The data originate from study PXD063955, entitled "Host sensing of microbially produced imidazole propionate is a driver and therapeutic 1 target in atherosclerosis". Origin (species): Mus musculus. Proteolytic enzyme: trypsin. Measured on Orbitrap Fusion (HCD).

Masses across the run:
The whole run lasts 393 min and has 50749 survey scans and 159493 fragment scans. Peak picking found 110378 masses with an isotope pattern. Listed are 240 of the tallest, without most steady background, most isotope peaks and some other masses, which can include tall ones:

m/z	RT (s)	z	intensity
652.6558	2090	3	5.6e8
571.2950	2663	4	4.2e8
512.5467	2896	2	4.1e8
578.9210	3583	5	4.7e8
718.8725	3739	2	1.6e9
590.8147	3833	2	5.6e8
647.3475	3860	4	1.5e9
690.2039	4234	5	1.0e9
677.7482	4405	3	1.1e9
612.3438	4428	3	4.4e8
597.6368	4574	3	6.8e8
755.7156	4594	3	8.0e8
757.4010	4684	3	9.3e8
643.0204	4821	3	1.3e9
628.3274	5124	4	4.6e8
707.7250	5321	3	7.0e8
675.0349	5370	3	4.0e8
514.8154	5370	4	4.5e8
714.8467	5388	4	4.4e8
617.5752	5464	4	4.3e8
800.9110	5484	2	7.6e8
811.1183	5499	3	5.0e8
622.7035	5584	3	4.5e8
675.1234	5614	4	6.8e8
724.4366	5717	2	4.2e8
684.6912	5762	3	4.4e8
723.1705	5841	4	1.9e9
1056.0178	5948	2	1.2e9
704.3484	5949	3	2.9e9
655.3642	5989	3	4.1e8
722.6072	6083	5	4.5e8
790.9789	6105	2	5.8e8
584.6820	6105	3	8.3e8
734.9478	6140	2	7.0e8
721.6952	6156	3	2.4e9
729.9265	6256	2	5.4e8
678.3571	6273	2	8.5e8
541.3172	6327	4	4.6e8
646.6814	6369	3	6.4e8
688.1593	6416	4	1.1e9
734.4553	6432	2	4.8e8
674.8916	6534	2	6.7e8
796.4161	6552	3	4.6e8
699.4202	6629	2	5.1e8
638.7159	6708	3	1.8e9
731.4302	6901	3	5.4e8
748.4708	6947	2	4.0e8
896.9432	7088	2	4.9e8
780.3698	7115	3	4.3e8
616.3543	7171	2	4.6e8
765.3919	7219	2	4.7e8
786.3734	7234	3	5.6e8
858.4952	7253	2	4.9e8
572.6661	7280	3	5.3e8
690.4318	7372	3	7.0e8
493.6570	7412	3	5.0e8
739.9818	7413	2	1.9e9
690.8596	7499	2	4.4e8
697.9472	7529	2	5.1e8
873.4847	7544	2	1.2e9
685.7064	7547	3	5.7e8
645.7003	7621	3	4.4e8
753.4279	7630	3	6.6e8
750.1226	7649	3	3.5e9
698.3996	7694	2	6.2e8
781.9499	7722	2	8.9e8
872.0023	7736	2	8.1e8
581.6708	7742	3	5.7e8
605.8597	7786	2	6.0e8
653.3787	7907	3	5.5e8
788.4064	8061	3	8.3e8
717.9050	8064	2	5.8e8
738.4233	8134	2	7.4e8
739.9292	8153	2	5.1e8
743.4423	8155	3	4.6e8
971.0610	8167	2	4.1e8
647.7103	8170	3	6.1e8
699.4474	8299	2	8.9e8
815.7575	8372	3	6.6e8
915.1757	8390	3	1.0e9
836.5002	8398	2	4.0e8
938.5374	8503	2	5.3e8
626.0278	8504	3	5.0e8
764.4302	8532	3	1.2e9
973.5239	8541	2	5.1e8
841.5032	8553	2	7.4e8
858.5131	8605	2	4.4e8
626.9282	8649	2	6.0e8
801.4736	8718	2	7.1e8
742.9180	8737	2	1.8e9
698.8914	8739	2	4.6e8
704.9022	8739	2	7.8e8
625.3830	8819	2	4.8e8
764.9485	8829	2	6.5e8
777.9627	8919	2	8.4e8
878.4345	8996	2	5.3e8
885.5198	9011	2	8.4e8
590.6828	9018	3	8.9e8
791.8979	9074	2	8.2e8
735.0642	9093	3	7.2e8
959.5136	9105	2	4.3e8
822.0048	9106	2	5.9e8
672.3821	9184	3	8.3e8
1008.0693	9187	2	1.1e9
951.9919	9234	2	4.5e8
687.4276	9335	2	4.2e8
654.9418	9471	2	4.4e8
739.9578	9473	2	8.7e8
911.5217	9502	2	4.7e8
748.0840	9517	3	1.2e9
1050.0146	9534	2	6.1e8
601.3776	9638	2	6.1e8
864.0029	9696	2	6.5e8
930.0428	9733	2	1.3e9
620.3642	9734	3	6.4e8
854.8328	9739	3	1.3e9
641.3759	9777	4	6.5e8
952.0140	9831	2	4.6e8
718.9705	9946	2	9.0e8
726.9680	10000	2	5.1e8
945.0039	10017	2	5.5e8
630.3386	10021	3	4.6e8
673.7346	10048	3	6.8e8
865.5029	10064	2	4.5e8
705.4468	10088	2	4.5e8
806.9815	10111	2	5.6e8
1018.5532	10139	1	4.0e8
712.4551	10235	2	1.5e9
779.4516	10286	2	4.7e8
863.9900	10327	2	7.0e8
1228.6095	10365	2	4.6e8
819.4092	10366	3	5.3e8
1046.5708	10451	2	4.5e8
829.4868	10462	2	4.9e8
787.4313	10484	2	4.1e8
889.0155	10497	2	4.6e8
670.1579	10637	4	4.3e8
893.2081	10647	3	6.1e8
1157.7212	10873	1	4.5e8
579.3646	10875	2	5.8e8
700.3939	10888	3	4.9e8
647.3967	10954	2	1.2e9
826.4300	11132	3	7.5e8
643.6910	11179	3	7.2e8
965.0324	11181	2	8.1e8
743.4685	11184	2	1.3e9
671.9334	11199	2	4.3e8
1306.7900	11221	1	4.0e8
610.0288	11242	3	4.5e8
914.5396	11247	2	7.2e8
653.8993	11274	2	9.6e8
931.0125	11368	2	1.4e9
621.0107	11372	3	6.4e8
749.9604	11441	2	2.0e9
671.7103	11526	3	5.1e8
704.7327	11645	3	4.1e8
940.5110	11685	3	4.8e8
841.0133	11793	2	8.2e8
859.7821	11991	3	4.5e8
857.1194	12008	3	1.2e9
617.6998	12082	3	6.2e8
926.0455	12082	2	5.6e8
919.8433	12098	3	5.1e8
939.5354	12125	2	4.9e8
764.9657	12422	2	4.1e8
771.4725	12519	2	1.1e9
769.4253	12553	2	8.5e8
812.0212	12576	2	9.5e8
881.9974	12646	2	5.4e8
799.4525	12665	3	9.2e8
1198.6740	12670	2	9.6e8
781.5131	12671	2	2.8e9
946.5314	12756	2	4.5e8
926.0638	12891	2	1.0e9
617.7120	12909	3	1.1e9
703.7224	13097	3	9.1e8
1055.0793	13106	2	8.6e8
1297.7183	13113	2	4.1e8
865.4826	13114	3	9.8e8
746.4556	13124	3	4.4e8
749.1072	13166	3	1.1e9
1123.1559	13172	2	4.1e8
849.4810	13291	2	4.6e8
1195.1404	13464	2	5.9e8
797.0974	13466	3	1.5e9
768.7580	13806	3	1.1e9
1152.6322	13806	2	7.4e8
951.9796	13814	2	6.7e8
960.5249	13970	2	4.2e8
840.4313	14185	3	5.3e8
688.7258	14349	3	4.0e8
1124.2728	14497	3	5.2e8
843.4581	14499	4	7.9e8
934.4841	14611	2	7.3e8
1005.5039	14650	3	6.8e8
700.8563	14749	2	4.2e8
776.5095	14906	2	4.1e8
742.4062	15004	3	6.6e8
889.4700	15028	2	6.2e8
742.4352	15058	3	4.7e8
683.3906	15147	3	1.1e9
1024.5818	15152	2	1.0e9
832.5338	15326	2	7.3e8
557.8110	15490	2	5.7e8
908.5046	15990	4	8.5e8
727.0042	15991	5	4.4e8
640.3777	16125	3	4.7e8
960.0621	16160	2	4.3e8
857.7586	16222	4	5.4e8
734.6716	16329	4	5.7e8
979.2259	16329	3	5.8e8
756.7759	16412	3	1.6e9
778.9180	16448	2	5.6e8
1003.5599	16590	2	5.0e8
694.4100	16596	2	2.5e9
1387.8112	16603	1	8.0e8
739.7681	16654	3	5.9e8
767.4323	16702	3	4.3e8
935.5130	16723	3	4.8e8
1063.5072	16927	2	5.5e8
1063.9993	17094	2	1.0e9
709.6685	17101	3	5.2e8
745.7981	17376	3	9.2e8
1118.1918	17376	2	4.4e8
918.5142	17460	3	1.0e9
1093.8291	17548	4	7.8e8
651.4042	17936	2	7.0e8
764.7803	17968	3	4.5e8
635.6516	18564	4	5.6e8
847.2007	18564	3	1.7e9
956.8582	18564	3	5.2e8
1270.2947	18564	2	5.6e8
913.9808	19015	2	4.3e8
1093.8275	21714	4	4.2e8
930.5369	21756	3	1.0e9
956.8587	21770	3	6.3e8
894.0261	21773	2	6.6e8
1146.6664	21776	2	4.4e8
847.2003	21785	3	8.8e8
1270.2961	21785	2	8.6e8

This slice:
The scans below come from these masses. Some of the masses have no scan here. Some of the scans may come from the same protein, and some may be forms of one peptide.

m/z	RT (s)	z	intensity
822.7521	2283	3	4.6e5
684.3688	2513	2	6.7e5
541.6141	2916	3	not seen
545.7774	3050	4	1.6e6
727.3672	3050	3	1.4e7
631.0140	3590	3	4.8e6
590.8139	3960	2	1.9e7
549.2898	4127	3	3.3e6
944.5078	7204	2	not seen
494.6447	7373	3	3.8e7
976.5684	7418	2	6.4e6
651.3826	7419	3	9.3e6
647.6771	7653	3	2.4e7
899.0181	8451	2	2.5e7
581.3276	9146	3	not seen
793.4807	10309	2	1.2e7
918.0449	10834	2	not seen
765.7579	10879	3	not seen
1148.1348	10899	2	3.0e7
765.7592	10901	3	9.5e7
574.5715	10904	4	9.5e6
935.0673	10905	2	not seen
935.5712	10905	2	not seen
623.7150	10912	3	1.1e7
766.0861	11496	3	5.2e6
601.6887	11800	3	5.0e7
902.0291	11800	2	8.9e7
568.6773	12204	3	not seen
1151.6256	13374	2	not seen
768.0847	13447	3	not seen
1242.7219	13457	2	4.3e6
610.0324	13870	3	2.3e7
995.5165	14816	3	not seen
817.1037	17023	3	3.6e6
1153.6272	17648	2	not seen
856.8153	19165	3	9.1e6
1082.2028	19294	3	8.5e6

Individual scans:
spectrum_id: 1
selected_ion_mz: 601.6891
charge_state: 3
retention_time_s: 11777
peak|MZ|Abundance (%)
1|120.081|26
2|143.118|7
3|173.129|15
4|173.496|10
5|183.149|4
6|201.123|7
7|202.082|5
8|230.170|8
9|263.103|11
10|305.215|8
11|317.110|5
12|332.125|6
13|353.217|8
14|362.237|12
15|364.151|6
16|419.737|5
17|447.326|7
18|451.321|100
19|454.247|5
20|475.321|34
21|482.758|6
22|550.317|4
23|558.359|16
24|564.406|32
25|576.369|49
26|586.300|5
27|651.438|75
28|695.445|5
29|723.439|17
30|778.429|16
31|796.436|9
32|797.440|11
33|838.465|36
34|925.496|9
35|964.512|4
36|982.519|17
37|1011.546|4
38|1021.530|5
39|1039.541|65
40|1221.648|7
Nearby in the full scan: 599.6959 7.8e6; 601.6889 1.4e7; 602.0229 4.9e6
Ion assignments:
451.321  y1
564.406  y2
651.438  y3
362.237  b1
475.321  b2
576.369  b3
723.439  b4
838.465  b5
925.496  b6
982.519  b7
1039.541  b8
558.359  b3-18
964.512  b7-18
1021.530  b8-18
1221.648  b10-18
447.326  a2
695.445  a4
1011.546  a8
173.129  int IS-28
201.123  int IS
202.082  int SGG
263.103  int FD
317.110  int DSGG
364.151  int TFD
120.081  F immonium
305.215  tag ion
Candidate sequences:
- (tmtpro)-GITFDSGGISIK(tmtpro) (very high, 99%)

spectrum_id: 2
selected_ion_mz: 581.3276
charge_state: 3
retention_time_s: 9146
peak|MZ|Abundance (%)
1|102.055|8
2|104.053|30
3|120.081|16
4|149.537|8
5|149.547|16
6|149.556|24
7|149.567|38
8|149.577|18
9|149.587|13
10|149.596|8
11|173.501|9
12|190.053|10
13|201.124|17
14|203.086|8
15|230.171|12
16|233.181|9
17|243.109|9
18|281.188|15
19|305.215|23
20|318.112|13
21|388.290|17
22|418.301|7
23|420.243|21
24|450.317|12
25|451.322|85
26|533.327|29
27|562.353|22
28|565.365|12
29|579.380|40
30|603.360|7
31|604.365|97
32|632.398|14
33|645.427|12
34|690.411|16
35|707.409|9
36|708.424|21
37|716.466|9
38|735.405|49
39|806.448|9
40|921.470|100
Ion assignments:
451.322  y1
579.380  y2
708.424  y3
420.243  b1
533.327  b2
604.365  b3
735.405  b4
806.448  b5
921.470  b6
562.353  y2-17
690.411  y3-18
707.409  a4
203.086  int AM
318.112  int MAD
102.055  E immonium
104.053  M immonium
305.215  tag ion
Candidate sequences:
- (tmtpro)-DLAMADLEQK(tmtpro) (very high, 99%)

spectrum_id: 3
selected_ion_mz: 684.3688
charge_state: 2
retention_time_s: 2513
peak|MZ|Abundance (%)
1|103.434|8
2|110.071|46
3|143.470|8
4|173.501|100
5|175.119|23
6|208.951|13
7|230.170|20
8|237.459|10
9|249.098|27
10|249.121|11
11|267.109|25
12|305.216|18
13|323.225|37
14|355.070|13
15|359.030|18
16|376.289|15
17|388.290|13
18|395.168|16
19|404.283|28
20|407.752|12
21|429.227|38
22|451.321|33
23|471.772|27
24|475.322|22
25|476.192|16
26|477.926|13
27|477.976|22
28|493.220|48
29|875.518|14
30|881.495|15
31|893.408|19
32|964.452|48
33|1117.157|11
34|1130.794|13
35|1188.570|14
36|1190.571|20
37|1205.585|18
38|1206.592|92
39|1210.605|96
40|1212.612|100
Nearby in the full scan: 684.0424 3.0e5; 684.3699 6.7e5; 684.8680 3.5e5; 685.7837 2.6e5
Ion assignments:
175.119  y1
493.220  y4
893.408  y8
964.452  y9
404.283  b1
475.322  b2
875.518  b6
476.192  y4-17
376.289  a1
305.216  tag ion
Candidate sequences:
- (tmtpro)-VAVTAEAC(cam)SR (high, 90%)

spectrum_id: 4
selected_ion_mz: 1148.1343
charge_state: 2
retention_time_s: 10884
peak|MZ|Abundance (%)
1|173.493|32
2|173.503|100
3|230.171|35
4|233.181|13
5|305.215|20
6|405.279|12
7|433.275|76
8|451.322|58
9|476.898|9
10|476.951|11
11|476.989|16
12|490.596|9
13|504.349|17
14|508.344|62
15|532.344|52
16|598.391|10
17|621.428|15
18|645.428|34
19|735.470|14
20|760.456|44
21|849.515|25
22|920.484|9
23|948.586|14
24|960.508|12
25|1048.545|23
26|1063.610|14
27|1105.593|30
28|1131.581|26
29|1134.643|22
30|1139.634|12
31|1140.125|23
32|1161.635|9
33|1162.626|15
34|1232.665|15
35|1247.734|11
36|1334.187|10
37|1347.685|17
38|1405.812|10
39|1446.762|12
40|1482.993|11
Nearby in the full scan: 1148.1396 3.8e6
Ion assignments:
451.322  y1
508.344  y2
621.428  y3
735.470  y4
849.515  y5
948.586  y6
1063.610  y7
1134.643  y8
1247.734  y9
433.275  b1
532.344  b2
645.428  b3
760.456  b4
920.484  b5
1048.545  b6
1161.635  b7
1232.665  b8
1347.685  b9
1446.762  b10
405.279  a1
504.349  a2
1139.634  precursor-17^2
305.215  tag ion
Candidate sequences:
- (tmtpro)-QVIDC(cam)QLADVNNLGK(tmtpro) (very high, 99%)

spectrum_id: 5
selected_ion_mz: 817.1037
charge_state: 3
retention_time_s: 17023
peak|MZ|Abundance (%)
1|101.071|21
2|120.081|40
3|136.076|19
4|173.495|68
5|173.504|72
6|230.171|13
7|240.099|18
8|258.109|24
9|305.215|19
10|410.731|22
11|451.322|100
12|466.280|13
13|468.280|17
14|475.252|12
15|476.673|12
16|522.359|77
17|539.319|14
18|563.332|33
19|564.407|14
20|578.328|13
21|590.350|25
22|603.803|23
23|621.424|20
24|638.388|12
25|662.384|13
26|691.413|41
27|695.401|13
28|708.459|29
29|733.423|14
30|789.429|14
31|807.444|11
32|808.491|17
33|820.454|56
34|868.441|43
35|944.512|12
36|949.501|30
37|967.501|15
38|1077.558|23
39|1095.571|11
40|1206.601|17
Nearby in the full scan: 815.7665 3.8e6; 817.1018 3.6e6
Ion assignments:
451.322  y1
522.359  y2
621.424  y3
708.459  y4
578.328  b2
691.413  b3
820.454  b4
949.501  b5
1077.558  b6
1206.601  b7
240.099  int EQ-18
258.109  int EQ
101.071  Q immonium
120.081  F immonium
305.215  tag ion
Candidate sequences:
- (tmtpro)-SWIEEQEMGSFLSVAK(tmtpro) (very high, 99%)

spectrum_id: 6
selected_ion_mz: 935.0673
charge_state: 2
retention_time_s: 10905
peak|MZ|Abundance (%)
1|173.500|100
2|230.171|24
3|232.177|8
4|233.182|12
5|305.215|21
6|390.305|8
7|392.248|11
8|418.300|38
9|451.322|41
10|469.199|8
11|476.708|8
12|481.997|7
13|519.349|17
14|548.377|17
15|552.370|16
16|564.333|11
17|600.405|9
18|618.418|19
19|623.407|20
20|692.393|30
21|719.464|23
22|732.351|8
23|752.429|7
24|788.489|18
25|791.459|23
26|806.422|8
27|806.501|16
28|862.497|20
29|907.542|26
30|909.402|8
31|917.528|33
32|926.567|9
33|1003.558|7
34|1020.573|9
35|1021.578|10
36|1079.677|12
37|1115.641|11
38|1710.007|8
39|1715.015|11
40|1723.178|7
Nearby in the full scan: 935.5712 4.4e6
Ion assignments:
451.322  y1
552.370  y2
623.407  y3
392.248  b1
564.333  b3
692.393  b4
791.459  b5
862.497  b6
1020.573  b8
719.464  y4-17
1115.641  b9-18
926.567  precursor-17^2
305.215  tag ion
1021.578  b8 isotope
Candidate sequences:
- (tmtpro)-STAQVAASLLATK(tmtpro) (very high, 99%)

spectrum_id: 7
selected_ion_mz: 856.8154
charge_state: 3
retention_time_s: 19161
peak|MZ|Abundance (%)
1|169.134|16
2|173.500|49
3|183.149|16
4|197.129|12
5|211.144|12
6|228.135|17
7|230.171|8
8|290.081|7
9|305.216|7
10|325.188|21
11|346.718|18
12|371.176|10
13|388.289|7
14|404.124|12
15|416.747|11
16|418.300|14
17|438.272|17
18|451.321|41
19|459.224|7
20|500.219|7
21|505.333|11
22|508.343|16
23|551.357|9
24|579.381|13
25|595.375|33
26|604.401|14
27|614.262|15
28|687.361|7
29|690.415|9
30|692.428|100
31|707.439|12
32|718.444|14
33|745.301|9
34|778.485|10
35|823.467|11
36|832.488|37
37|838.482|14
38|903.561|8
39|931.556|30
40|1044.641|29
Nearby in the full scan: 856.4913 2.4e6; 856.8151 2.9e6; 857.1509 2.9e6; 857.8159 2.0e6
Ion assignments:
451.321  y1
508.343  y2
595.375  y3
692.428  y4
346.718  y4^2
823.467  y5
228.135  b2
438.272  b4
551.357  b5
778.485  b7
931.556  b9-17
1044.641  b10-17
183.149  int LP-28
211.144  int LP
290.081  int C(cam)E
325.188  int NLP
371.176  int PLC(cam)
404.124  int C(cam)EN
500.219  int PLC(cam)E
614.262  int PLC(cam)EN
745.301  int PLC(cam)ENM
305.216  tag ion
Candidate sequences:
- LNLPINIIGLAPLC(cam)ENMPSGK(tmtpro) (high, 90%)

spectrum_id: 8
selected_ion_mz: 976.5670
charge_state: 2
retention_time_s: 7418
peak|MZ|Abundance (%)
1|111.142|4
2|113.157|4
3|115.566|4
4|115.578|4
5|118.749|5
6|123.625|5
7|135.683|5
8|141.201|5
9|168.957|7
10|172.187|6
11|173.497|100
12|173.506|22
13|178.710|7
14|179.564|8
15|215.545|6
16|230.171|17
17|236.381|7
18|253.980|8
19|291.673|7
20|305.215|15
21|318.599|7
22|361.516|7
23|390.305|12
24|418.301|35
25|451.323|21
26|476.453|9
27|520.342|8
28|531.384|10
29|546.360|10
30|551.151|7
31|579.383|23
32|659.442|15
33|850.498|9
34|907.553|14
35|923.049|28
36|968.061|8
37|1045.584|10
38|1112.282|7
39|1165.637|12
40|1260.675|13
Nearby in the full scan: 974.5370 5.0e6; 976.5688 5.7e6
Ion assignments:
451.323  y1
579.383  y2
907.553  y5
1165.637  y7
418.301  b1
546.360  b2
659.442  b3
1045.584  b6
1260.675  b8
390.305  a1
968.061  precursor-17^2
305.215  tag ion
Candidate sequences:
- (tmtpro)-LQLQEESQLQK(tmtpro) (very high, 99%)

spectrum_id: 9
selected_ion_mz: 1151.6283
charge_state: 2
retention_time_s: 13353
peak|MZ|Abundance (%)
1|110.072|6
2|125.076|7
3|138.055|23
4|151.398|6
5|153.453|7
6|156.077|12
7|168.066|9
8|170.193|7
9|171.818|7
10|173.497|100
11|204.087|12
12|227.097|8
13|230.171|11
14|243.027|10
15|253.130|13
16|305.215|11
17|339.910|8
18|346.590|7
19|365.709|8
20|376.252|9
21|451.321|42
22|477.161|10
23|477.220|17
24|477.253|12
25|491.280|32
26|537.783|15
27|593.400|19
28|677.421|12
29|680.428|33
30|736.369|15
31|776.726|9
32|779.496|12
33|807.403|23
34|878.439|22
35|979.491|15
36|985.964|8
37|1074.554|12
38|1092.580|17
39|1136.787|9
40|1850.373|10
Ion assignments:
451.321  y1
593.400  y3
680.428  y4
779.496  y5
376.252  b1
491.280  b2
736.369  b5
807.403  b6
878.439  b7
979.491  b8
1092.580  b9
1074.554  b9-18
305.215  tag ion
Candidate sequences:
- (tmtpro)-ADMGGAATIC(cam)SAIVSAAK(tmtpro) (very high, 99%)

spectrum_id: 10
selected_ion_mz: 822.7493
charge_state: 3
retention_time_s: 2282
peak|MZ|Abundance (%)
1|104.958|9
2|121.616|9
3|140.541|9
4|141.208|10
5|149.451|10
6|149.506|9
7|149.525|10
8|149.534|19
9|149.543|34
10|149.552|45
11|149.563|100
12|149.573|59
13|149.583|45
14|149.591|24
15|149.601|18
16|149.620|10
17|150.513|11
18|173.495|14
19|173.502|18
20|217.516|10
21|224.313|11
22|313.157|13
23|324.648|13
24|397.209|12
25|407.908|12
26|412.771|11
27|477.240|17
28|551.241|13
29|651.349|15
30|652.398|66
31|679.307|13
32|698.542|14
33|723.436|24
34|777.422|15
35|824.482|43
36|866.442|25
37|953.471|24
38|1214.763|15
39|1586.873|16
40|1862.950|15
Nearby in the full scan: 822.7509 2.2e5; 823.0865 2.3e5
Ion assignments:
652.398  y4
723.436  y5
824.482  y6
651.349  b3
866.442  b5
953.471  b6
Candidate sequences:
- (tmtpro)-SVC(cam)SQSSSNSSQVTAGSGK(tmtpro) (high, 90%)

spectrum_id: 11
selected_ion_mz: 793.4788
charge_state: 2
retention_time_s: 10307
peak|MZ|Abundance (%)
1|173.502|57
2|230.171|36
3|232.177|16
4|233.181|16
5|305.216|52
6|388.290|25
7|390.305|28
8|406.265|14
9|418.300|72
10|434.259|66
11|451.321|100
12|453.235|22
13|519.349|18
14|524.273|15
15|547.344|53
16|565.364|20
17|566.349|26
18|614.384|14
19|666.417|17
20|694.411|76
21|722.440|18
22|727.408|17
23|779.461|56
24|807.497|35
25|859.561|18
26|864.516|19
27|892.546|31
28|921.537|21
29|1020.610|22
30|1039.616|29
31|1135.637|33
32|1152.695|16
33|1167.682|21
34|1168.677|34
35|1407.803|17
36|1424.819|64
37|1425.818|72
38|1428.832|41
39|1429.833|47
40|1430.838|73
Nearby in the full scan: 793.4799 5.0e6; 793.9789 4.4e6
Ion assignments:
451.321  y1
566.349  y2
722.440  y4
779.461  y5
892.546  y6
1039.616  y7
1152.695  y8
434.259  b1
547.344  b2
694.411  b3
807.497  b4
864.516  b5
921.537  b6
1020.610  b7
1135.637  b8
406.265  a1
519.349  a2
666.417  a3
305.216  tag ion
Candidate sequences:
- (tmtpro)-Q(deam)IFLGGVDK(tmtpro) (very high, 99%)

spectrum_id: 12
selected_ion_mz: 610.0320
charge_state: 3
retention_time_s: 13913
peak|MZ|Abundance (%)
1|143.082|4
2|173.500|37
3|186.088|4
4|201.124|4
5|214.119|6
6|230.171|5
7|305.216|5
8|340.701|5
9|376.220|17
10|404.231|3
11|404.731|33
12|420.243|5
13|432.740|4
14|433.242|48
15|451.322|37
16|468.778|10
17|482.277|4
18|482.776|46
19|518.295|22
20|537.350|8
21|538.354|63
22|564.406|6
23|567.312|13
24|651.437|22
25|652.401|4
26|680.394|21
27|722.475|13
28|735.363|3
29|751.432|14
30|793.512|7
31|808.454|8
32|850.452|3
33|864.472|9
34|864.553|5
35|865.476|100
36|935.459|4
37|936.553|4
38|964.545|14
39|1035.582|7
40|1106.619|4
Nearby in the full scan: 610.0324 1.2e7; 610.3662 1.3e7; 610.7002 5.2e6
Ion assignments:
451.322  y1
538.354  y2
651.437  y3
722.475  y4
793.512  y5
864.553  y6
420.243  b1
567.312  b2
680.394  b3
751.432  b4
808.454  b5
865.476  b6
964.545  b7
1035.582  b8
1106.619  b9
652.401  a3
936.553  a7
143.082  int AA
186.088  int AGG
201.124  int IS
214.119  int GGV
305.216  tag ion
Candidate sequences:
- (tmtpro)-DFLAGGVAAAISK(tmtpro) (very high, 99%)

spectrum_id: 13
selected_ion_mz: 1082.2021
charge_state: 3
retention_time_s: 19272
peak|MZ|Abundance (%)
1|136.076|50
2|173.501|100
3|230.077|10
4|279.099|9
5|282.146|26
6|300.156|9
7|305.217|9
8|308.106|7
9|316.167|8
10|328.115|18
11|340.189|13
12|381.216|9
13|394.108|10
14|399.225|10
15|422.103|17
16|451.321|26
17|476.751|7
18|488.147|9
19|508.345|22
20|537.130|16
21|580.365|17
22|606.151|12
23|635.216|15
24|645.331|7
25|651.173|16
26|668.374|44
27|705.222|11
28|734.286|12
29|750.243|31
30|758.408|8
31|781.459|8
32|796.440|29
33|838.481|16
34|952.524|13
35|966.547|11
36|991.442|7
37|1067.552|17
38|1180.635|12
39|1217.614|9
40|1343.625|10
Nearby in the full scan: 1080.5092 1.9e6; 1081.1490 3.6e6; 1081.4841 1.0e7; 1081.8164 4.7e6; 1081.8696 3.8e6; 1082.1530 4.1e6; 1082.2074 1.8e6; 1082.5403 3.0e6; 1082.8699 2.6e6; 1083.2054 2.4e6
Ion assignments: no ion series assigned
Candidate sequences: unassigned

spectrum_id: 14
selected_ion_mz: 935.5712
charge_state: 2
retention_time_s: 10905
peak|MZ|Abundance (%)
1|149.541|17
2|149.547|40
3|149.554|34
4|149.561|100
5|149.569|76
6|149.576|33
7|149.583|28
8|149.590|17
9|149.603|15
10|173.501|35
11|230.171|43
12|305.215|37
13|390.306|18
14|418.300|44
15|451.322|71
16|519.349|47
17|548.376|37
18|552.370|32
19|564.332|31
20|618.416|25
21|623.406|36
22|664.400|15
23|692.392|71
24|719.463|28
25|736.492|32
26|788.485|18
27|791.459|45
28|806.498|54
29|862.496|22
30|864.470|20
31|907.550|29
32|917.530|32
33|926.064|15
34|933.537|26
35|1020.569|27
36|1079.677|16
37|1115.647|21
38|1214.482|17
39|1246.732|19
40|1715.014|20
Ion assignments:
451.322  y1
552.370  y2
623.406  y3
736.492  y4
564.332  b3
692.392  b4
791.459  b5
862.496  b6
933.537  b7
1020.569  b8
1246.732  b10
719.463  y4-17
1115.647  b9-18
664.400  a4
926.064  precursor-18^2
305.215  tag ion
Candidate sequences:
- (tmtpro)-STAQVAASLLATK(tmtpro) as its M+1 isotope (very high, 99%)

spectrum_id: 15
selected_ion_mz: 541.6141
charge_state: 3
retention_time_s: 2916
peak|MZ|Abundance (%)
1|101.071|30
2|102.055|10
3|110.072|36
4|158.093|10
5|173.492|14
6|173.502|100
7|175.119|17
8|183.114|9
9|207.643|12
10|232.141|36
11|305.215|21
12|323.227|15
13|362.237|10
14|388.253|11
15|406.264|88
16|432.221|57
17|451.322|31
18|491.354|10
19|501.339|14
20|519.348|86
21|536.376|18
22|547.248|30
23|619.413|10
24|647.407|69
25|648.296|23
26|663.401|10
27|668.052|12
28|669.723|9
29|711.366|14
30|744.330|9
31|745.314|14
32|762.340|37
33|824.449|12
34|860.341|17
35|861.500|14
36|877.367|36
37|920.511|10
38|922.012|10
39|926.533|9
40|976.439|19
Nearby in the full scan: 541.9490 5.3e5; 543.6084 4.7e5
Ion assignments:
175.119  y1
232.141  y2
432.221  y4
547.248  y5
648.296  y6
762.340  y7
877.367  y8
976.439  y9
406.264  b1
519.348  b2
647.407  b3
861.500  b5
158.093  y1-17
744.330  y7-18
745.314  y7-17
860.341  y8-17
501.339  b2-18
491.354  a2
619.413  a3
101.071  Q immonium
102.055  E immonium
305.215  tag ion
Candidate sequences:
- (tmtpro)-TIQVDNTDAEGR (very high, 99%)

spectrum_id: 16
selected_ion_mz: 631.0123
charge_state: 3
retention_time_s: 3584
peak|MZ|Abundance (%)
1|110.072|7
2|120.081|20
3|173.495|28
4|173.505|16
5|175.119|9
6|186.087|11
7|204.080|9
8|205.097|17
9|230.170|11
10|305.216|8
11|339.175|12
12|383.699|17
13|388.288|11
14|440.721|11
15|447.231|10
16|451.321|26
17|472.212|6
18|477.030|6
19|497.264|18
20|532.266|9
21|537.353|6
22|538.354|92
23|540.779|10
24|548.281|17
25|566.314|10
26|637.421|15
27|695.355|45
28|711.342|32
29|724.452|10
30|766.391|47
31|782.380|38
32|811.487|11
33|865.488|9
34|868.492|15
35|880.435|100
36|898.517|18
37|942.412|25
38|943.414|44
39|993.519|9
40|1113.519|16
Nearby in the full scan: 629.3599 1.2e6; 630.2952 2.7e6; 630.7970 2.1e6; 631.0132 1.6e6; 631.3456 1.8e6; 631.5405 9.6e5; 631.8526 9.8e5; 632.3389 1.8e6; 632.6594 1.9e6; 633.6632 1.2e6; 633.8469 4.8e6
Ion assignments:
451.321  y1
538.354  y2
637.421  y3
724.452  y4
811.487  y5
898.517  y6
566.314  b3
695.355  b4
766.391  b5
880.435  b6
993.519  b7
186.087  int AN
305.216  tag ion
Candidate sequences:
- (tmtpro)-SSSEANISSSVSK(tmtpro) (very high, 99%)

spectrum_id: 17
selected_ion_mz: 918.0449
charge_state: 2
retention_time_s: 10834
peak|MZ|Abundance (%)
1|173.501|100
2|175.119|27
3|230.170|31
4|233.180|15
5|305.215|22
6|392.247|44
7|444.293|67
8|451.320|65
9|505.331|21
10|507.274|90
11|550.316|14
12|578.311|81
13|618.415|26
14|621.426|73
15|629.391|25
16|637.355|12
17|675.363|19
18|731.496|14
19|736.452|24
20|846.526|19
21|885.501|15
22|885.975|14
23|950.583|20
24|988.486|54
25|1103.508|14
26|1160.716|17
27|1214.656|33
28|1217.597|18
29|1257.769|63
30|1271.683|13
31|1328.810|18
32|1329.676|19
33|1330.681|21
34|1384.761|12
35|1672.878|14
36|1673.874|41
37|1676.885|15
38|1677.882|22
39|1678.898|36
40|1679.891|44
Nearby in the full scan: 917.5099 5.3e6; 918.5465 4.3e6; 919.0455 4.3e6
Ion assignments:
451.320  y1
621.426  y3
736.452  y4
950.583  y6
1160.716  y8
1257.769  y9
629.391  y9^2
1328.810  y10
392.247  b1
507.274  b2
578.311  b3
675.363  b4
885.501  b6
1214.656  b9
1271.683  b10
1384.761  b11
550.316  a3
637.355  int PPLTLD
305.215  tag ion
Candidate sequences:
- (tmtpro)-SDAPPLTLDGIK(tmtpro) (very high, 99%)

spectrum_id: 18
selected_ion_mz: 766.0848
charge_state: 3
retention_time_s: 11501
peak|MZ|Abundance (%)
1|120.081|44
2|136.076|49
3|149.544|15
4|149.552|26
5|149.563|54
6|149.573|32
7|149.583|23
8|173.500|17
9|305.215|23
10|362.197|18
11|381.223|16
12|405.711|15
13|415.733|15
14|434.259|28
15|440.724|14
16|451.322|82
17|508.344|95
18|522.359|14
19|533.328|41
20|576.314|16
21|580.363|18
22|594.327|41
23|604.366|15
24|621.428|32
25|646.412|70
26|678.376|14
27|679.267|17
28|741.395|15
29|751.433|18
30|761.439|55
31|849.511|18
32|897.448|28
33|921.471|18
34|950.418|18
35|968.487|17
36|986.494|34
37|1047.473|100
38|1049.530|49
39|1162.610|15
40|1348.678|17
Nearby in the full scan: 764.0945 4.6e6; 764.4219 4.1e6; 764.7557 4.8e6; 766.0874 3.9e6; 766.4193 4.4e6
Relative to scan 4, this peptide measures about 0.98 Da heavier. Shared peaks include scan 4's y1, y2, y3 and y5. Moved by the same mass: that scan's b1 to 434.259, b2 to 533.328, b3 to 646.412, b4 to 761.439, b5 to 921.471.
Ion assignments:
451.322  y1
508.344  y2
621.428  y3
849.511  y5
434.259  b1
533.328  b2
646.412  b3
761.439  b4
921.471  b5
1049.530  b6
1162.610  b7
1348.678  b9
305.215  tag ion
Candidate sequences:
- (tmtpro)-Q(deam)VIDC(cam)QLADVNNLGK(tmtpro) (very high, 99%)

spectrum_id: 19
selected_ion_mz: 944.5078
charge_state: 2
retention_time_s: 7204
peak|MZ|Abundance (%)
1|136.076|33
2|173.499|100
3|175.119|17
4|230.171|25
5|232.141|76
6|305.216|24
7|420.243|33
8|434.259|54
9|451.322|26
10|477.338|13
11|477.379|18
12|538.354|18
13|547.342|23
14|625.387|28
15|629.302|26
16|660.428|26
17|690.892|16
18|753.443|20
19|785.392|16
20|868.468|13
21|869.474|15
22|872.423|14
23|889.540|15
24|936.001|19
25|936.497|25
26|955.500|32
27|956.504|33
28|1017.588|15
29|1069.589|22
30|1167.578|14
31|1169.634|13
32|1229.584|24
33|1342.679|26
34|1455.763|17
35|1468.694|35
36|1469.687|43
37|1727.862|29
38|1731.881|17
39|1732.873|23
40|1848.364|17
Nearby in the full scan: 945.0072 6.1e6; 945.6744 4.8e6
Ion assignments: no ion series assigned
Candidate sequences: unidentified

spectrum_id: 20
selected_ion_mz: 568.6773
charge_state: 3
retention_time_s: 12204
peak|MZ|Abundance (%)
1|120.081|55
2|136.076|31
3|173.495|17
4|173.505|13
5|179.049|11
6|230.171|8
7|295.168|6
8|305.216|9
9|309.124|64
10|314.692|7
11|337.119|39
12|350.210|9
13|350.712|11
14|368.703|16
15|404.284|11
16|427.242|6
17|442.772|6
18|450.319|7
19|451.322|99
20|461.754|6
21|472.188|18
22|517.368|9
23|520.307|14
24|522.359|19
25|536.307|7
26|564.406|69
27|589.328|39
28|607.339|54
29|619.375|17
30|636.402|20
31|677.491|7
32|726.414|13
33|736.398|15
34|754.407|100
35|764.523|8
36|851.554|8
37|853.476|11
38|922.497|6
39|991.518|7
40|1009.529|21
Ion assignments:
451.322  y1
564.406  y2
677.491  y3
764.523  y4
851.554  y5
520.307  b3
607.339  b4
754.407  b5
853.476  b6
619.375  y9-18^2
589.328  b4-18
736.398  b5-18
922.497  b7-18
1009.529  b8-18
726.414  a5
120.081  F immonium
305.216  tag ion
Candidate sequences:
- (tmtpro)-GSASFVSSLLK(tmtpro) (very high, 99%)

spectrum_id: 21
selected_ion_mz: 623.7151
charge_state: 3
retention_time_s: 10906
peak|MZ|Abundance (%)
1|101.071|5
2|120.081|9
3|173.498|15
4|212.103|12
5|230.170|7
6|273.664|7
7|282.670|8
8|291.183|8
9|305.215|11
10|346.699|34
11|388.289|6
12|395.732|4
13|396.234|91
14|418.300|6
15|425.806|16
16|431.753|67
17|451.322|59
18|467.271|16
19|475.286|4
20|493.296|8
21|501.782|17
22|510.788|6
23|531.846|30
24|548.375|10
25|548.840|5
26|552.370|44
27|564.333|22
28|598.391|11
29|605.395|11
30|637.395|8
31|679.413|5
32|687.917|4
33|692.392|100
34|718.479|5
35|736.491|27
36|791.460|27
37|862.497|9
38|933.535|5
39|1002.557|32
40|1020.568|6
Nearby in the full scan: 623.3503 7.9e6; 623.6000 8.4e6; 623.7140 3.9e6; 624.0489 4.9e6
The same neutral mass as scan 6, in a different charge state and at about the same time. Recurring here: that scan's b3, b4, b5, b6, b8, y1 and y2.
Ion assignments:
451.322  y1
552.370  y2
736.491  y4
493.296  b2
564.333  b3
692.392  b4
791.460  b5
862.497  b6
933.535  b7
1020.568  b8
605.395  y3-18
718.479  y4-18
475.286  b2-18
1002.557  b8-18
101.071  Q immonium
305.215  tag ion
Candidate sequences:
- (tmtpro)-STAQVAASLLATK(tmtpro) (very high, 99%)

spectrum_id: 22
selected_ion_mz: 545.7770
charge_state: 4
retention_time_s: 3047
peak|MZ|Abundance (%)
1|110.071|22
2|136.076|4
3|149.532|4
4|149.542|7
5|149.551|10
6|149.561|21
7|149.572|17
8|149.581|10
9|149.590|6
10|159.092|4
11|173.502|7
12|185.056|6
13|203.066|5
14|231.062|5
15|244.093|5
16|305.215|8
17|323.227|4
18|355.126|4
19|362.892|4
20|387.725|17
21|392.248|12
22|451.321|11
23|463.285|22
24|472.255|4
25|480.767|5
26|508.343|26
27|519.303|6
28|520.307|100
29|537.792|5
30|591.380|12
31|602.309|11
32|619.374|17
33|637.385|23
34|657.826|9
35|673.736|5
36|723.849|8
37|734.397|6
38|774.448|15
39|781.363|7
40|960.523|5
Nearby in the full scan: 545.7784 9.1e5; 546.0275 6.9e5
Ion assignments:
451.321  y1
508.343  y2
637.385  y3
774.448  y4
387.725  y4^2
960.523  y5
480.767  y5^2
537.792  y6^2
602.309  y7^2
723.849  y9^2
781.363  y10^2
392.248  b1
463.285  b2
520.307  b3
619.374  b4
734.397  b5
472.255  y5-17^2
657.826  y8-17^2
591.380  a4
203.066  int DD-28
231.062  int DD
244.093  int DQ
110.071  H immonium
159.092  W immonium
305.215  tag ion
Candidate sequences:
- (tmtpro)-SAGVDDQENWHEGK(tmtpro) (very high, 99%)

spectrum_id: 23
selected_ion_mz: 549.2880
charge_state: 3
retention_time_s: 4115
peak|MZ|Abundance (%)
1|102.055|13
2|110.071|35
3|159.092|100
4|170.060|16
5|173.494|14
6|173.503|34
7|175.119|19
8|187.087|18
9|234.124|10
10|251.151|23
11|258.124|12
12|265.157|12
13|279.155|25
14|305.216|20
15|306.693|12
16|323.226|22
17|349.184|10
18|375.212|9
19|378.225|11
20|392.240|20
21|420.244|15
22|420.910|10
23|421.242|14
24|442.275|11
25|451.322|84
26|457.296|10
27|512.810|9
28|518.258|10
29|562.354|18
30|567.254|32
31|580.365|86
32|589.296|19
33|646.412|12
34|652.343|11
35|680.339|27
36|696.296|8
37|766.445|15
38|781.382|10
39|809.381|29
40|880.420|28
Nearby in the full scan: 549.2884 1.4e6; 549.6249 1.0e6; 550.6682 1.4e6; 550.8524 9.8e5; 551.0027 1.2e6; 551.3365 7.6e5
Ion assignments:
451.322  y1
580.365  y2
766.445  y3
251.151  b2
567.254  b6
680.339  b7
809.381  b8
880.420  b9
562.354  y2-18
375.212  y3-17^2
652.343  a7
781.382  a8
258.124  int AW
102.055  E immonium
110.071  H immonium
159.092  W immonium
305.216  tag ion
Candidate sequences:
- LHGSGDLEAWEK(tmtpro) (very high, 99%)

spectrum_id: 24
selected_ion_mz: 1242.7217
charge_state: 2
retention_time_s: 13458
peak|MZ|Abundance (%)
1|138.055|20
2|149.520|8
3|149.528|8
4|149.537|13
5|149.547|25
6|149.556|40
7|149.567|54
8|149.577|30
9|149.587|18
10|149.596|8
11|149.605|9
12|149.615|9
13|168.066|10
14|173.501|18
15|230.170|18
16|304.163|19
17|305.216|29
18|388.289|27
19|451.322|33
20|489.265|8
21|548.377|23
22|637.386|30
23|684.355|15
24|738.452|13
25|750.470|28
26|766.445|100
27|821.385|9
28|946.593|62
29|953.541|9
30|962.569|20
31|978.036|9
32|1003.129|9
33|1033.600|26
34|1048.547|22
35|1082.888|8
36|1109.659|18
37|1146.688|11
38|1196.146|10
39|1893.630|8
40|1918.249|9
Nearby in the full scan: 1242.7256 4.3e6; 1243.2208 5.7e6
Ion assignments:
451.322  y1
637.386  y3
750.470  y4
946.593  y6
1109.659  y7
766.445  b4
962.569  b6
1033.600  b7
1146.688  b8
738.452  a4
305.216  tag ion
Candidate sequences:
- (ac)-AGYK(tmtpro)PVAIQTYPVLGEK(tmtpro) (very high, 99%)

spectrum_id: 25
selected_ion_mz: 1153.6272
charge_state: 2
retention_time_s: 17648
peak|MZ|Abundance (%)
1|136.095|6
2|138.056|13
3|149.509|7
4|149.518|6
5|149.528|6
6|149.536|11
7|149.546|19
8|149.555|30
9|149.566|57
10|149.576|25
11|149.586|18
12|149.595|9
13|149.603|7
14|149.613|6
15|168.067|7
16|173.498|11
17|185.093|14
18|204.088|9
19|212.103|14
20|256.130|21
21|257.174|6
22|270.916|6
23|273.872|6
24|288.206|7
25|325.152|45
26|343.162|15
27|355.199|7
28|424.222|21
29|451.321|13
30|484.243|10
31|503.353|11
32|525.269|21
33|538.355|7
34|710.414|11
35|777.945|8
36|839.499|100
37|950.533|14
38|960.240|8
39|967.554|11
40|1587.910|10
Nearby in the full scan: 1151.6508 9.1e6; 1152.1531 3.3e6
Ion assignments:
451.321  y1
538.355  y2
839.499  y5
967.554  y6
185.093  b2
256.130  b3
343.162  b4
950.533  y6-17
325.152  b4-18
424.222  b5-18
525.269  b6-18
355.199  int PGSL
484.243  int PGSLE
Candidate sequences:
- (ac)-AAASVTSPGSLELLQPGFSK(tmtpro) (high, 90%)

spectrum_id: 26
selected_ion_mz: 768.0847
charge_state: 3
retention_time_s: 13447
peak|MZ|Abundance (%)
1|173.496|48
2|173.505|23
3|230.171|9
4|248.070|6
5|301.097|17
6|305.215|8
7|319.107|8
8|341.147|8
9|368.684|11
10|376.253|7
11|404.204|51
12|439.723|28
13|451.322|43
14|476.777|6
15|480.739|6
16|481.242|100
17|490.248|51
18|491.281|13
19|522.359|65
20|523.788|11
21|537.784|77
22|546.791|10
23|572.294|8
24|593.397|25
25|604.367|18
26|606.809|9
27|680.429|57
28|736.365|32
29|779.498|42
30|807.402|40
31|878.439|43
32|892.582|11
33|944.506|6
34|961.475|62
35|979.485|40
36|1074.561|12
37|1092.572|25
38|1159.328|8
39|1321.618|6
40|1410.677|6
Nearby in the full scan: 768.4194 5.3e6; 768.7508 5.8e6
The same neutral mass as scan 9, in a different charge state, but 2 min later. The peaks in common include scan 9's b6, b7, b8, b9, y1, y3, y4 and y5.
Ion assignments:
451.322  y1
522.359  y2
593.397  y3
680.429  y4
779.498  y5
892.582  y6
376.253  b1
491.281  b2
736.365  b5
807.402  b6
878.439  b7
979.485  b8
1092.572  b9
1410.677  b12
961.475  b8-18
1074.561  b9-18
1321.618  b11-18
248.070  int C(cam)S
301.097  int C(cam)SA-18
319.107  int C(cam)SA
305.215  tag ion
Candidate sequences:
- (tmtpro)-ADMGGAATIC(cam)SAIVSAAK(tmtpro) (very high, 99%)

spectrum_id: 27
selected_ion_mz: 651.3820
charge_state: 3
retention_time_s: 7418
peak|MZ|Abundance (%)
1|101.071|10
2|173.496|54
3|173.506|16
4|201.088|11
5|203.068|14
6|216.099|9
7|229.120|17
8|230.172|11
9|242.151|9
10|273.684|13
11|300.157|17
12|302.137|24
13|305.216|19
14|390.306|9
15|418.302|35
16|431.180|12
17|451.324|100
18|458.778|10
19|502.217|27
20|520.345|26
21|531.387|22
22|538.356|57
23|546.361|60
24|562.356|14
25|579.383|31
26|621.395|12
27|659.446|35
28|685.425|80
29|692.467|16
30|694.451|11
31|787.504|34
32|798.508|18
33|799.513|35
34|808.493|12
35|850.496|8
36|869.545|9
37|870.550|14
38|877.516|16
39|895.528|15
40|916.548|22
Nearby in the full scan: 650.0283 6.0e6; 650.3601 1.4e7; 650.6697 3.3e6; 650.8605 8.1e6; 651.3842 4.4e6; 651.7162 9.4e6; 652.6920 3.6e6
Same neutral mass as scan 8, in a different charge state and at about the same time. Recurring here: that scan's b1, b2, b3, y1 and y2.
Ion assignments:
451.324  y1
579.383  y2
692.467  y3
418.302  b1
546.361  b2
659.446  b3
787.504  b4
916.548  b5
562.356  y2-17
390.306  a1
101.071  Q immonium
305.216  tag ion
Candidate sequences:
- (tmtpro)-LQLQEESQLQK(tmtpro) (very high, 99%)

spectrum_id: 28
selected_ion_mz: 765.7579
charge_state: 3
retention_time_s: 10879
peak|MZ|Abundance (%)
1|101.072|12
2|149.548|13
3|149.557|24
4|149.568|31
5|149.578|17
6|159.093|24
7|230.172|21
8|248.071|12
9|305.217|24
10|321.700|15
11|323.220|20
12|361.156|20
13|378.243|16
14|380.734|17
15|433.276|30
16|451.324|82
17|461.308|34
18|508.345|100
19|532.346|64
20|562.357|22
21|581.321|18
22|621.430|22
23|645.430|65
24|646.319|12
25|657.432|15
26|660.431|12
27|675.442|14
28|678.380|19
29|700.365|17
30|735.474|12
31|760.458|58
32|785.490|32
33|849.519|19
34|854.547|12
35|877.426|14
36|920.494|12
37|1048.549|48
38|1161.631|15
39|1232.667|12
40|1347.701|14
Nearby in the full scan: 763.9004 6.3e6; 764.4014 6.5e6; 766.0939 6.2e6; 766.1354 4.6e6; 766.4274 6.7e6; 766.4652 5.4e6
Same neutral mass as scan 4, at another charge and at about the same time. Recurring here: that scan's b7, b8, b9, y1, y2, y3, y4 and y5.
Ion assignments:
451.324  y1
508.345  y2
621.430  y3
735.474  y4
849.519  y5
433.276  b1
532.346  b2
645.430  b3
760.458  b4
920.494  b5
1048.549  b6
1161.631  b7
1232.667  b8
1347.701  b9
101.072  Q immonium
305.217  tag ion
Candidate sequences:
- (tmtpro)-QVIDC(cam)QLADVNNLGK(tmtpro) (very high, 99%)

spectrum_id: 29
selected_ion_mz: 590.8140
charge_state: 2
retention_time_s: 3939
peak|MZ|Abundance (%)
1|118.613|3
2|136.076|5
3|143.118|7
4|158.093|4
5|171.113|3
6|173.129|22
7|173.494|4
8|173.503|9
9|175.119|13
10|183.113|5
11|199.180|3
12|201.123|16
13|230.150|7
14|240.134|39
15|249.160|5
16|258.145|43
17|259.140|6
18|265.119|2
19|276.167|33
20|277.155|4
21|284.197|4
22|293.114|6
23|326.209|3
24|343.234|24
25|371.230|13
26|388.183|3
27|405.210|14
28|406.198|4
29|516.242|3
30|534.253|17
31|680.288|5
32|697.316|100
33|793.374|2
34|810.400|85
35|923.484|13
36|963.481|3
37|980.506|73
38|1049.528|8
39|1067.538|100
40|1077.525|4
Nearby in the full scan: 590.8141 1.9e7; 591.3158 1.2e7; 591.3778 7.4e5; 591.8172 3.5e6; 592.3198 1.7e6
Ion assignments: no ion series assigned
Candidate sequences: no confident match

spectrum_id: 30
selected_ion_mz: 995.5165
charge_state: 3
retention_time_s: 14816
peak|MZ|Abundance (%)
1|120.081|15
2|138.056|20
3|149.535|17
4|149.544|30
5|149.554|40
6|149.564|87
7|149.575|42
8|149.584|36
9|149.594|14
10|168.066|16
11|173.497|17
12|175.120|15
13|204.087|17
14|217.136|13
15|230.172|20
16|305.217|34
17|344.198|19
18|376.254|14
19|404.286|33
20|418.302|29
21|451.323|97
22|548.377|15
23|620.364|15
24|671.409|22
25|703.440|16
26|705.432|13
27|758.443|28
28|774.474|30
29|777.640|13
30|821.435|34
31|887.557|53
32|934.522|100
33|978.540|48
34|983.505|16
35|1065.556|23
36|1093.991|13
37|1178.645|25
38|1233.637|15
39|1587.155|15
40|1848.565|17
Ion assignments:
451.323  y1
671.409  y3
758.443  y4
1065.556  y7
1178.645  y8
404.286  b1
620.364  b3
821.435  b5
934.522  b6
1233.637  b9
344.198  int PFV
120.081  F immonium
305.217  tag ion
Candidate sequences:
- (tmtpro)-VSESNLPSDATGPFVLSGYSGYK(tmtpro) as its M+1 isotope (high, 90%)

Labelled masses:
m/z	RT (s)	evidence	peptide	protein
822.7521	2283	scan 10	(tmtpro)-SVC(cam)SQSSSNSSQVTAGSGK(tmtpro)	Cdkn2aip
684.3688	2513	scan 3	(tmtpro)-VAVTAEAC(cam)SR	Traf2
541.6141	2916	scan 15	(tmtpro)-TIQVDNTDAEGR	Lap3
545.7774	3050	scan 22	(tmtpro)-SAGVDDQENWHEGK(tmtpro)	Lap3
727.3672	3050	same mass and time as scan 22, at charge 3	(tmtpro)-SAGVDDQENWHEGK(tmtpro)	Lap3
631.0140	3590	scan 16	(tmtpro)-SSSEANISSSVSK(tmtpro)	Cdkn2aip
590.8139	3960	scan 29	unlabelled	-
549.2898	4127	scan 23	LHGSGDLEAWEK(tmtpro)	Lap3
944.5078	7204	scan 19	unlabelled	-
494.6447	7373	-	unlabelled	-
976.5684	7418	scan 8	(tmtpro)-LQLQEESQLQK(tmtpro)	Hsdl2
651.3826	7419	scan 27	(tmtpro)-LQLQEESQLQK(tmtpro)	Hsdl2
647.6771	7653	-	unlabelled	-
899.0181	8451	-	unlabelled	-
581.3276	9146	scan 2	(tmtpro)-DLAMADLEQK(tmtpro)	Traf2
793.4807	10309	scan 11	(tmtpro)-Q(deam)IFLGGVDK(tmtpro)	Slc25a5
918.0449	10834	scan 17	(tmtpro)-SDAPPLTLDGIK(tmtpro)	Ndufab1
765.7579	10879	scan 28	(tmtpro)-QVIDC(cam)QLADVNNLGK(tmtpro)	Lap3
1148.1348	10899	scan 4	(tmtpro)-QVIDC(cam)QLADVNNLGK(tmtpro)	Lap3
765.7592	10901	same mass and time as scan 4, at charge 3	(tmtpro)-QVIDC(cam)QLADVNNLGK(tmtpro)	Lap3
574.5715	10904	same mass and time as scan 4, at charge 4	(tmtpro)-QVIDC(cam)QLADVNNLGK(tmtpro)	Lap3
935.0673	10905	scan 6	(tmtpro)-STAQVAASLLATK(tmtpro)	Cdkn2aip
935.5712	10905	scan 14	(tmtpro)-STAQVAASLLATK(tmtpro) as its M+1 isotope	Cdkn2aip
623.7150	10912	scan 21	(tmtpro)-STAQVAASLLATK(tmtpro)	Cdkn2aip
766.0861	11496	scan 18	(tmtpro)-Q(deam)VIDC(cam)QLADVNNLGK(tmtpro)	Lap3
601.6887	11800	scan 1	(tmtpro)-GITFDSGGISIK(tmtpro)	Lap3
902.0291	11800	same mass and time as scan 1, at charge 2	(tmtpro)-GITFDSGGISIK(tmtpro)	Lap3
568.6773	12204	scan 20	(tmtpro)-GSASFVSSLLK(tmtpro)	Cdkn2aip
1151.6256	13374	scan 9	(tmtpro)-ADMGGAATIC(cam)SAIVSAAK(tmtpro)	Lap3
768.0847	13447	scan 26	(tmtpro)-ADMGGAATIC(cam)SAIVSAAK(tmtpro)	Lap3
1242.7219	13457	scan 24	(ac)-AGYK(tmtpro)PVAIQTYPVLGEK(tmtpro)	Utp15
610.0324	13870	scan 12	(tmtpro)-DFLAGGVAAAISK(tmtpro)	Slc25a5
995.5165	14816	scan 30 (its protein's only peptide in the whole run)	(tmtpro)-VSESNLPSDATGPFVLSGYSGYK(tmtpro) as its M+1 isotope	Wdr91 (rests on one peptide)
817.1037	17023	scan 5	(tmtpro)-SWIEEQEMGSFLSVAK(tmtpro)	Lap3
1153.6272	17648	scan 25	(ac)-AAASVTSPGSLELLQPGFSK(tmtpro)	Traf2
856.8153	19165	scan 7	LNLPINIIGLAPLC(cam)ENMPSGK(tmtpro)	Lap3
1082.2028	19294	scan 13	unlabelled	-

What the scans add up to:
- Scans 1, 4, 5, 7, 9, 15, 18, 22, 23, 26 and 28: 8 peptides of Cytosol aminopeptidase (Lap3, Q9CPY7). These scans cover residues 105-118, 177-188, 238-253, 283-294, 304-342, 357-368 and 441-455 of its 519 residues.
- Scans 2, 3 and 25: 3 peptides of TNF receptor-associated factor 2 (Traf2, P39429). These scans cover residues 2-21, 296-305 and 332-341 of its 501 residues.
- Scans 6, 10, 14, 16, 20 and 21: 4 peptides of CDKN2A-interacting protein (Cdkn2aip, Q8BI72). These scans cover residues 204-222, 233-243, 317-329 and 355-367 of its 563 residues.
- Scans 11 and 12: 2 peptides of ADP/ATP translocase 2 (Slc25a5, P51881). These scans cover residues 11-23 and 97-105 of its 298 residues.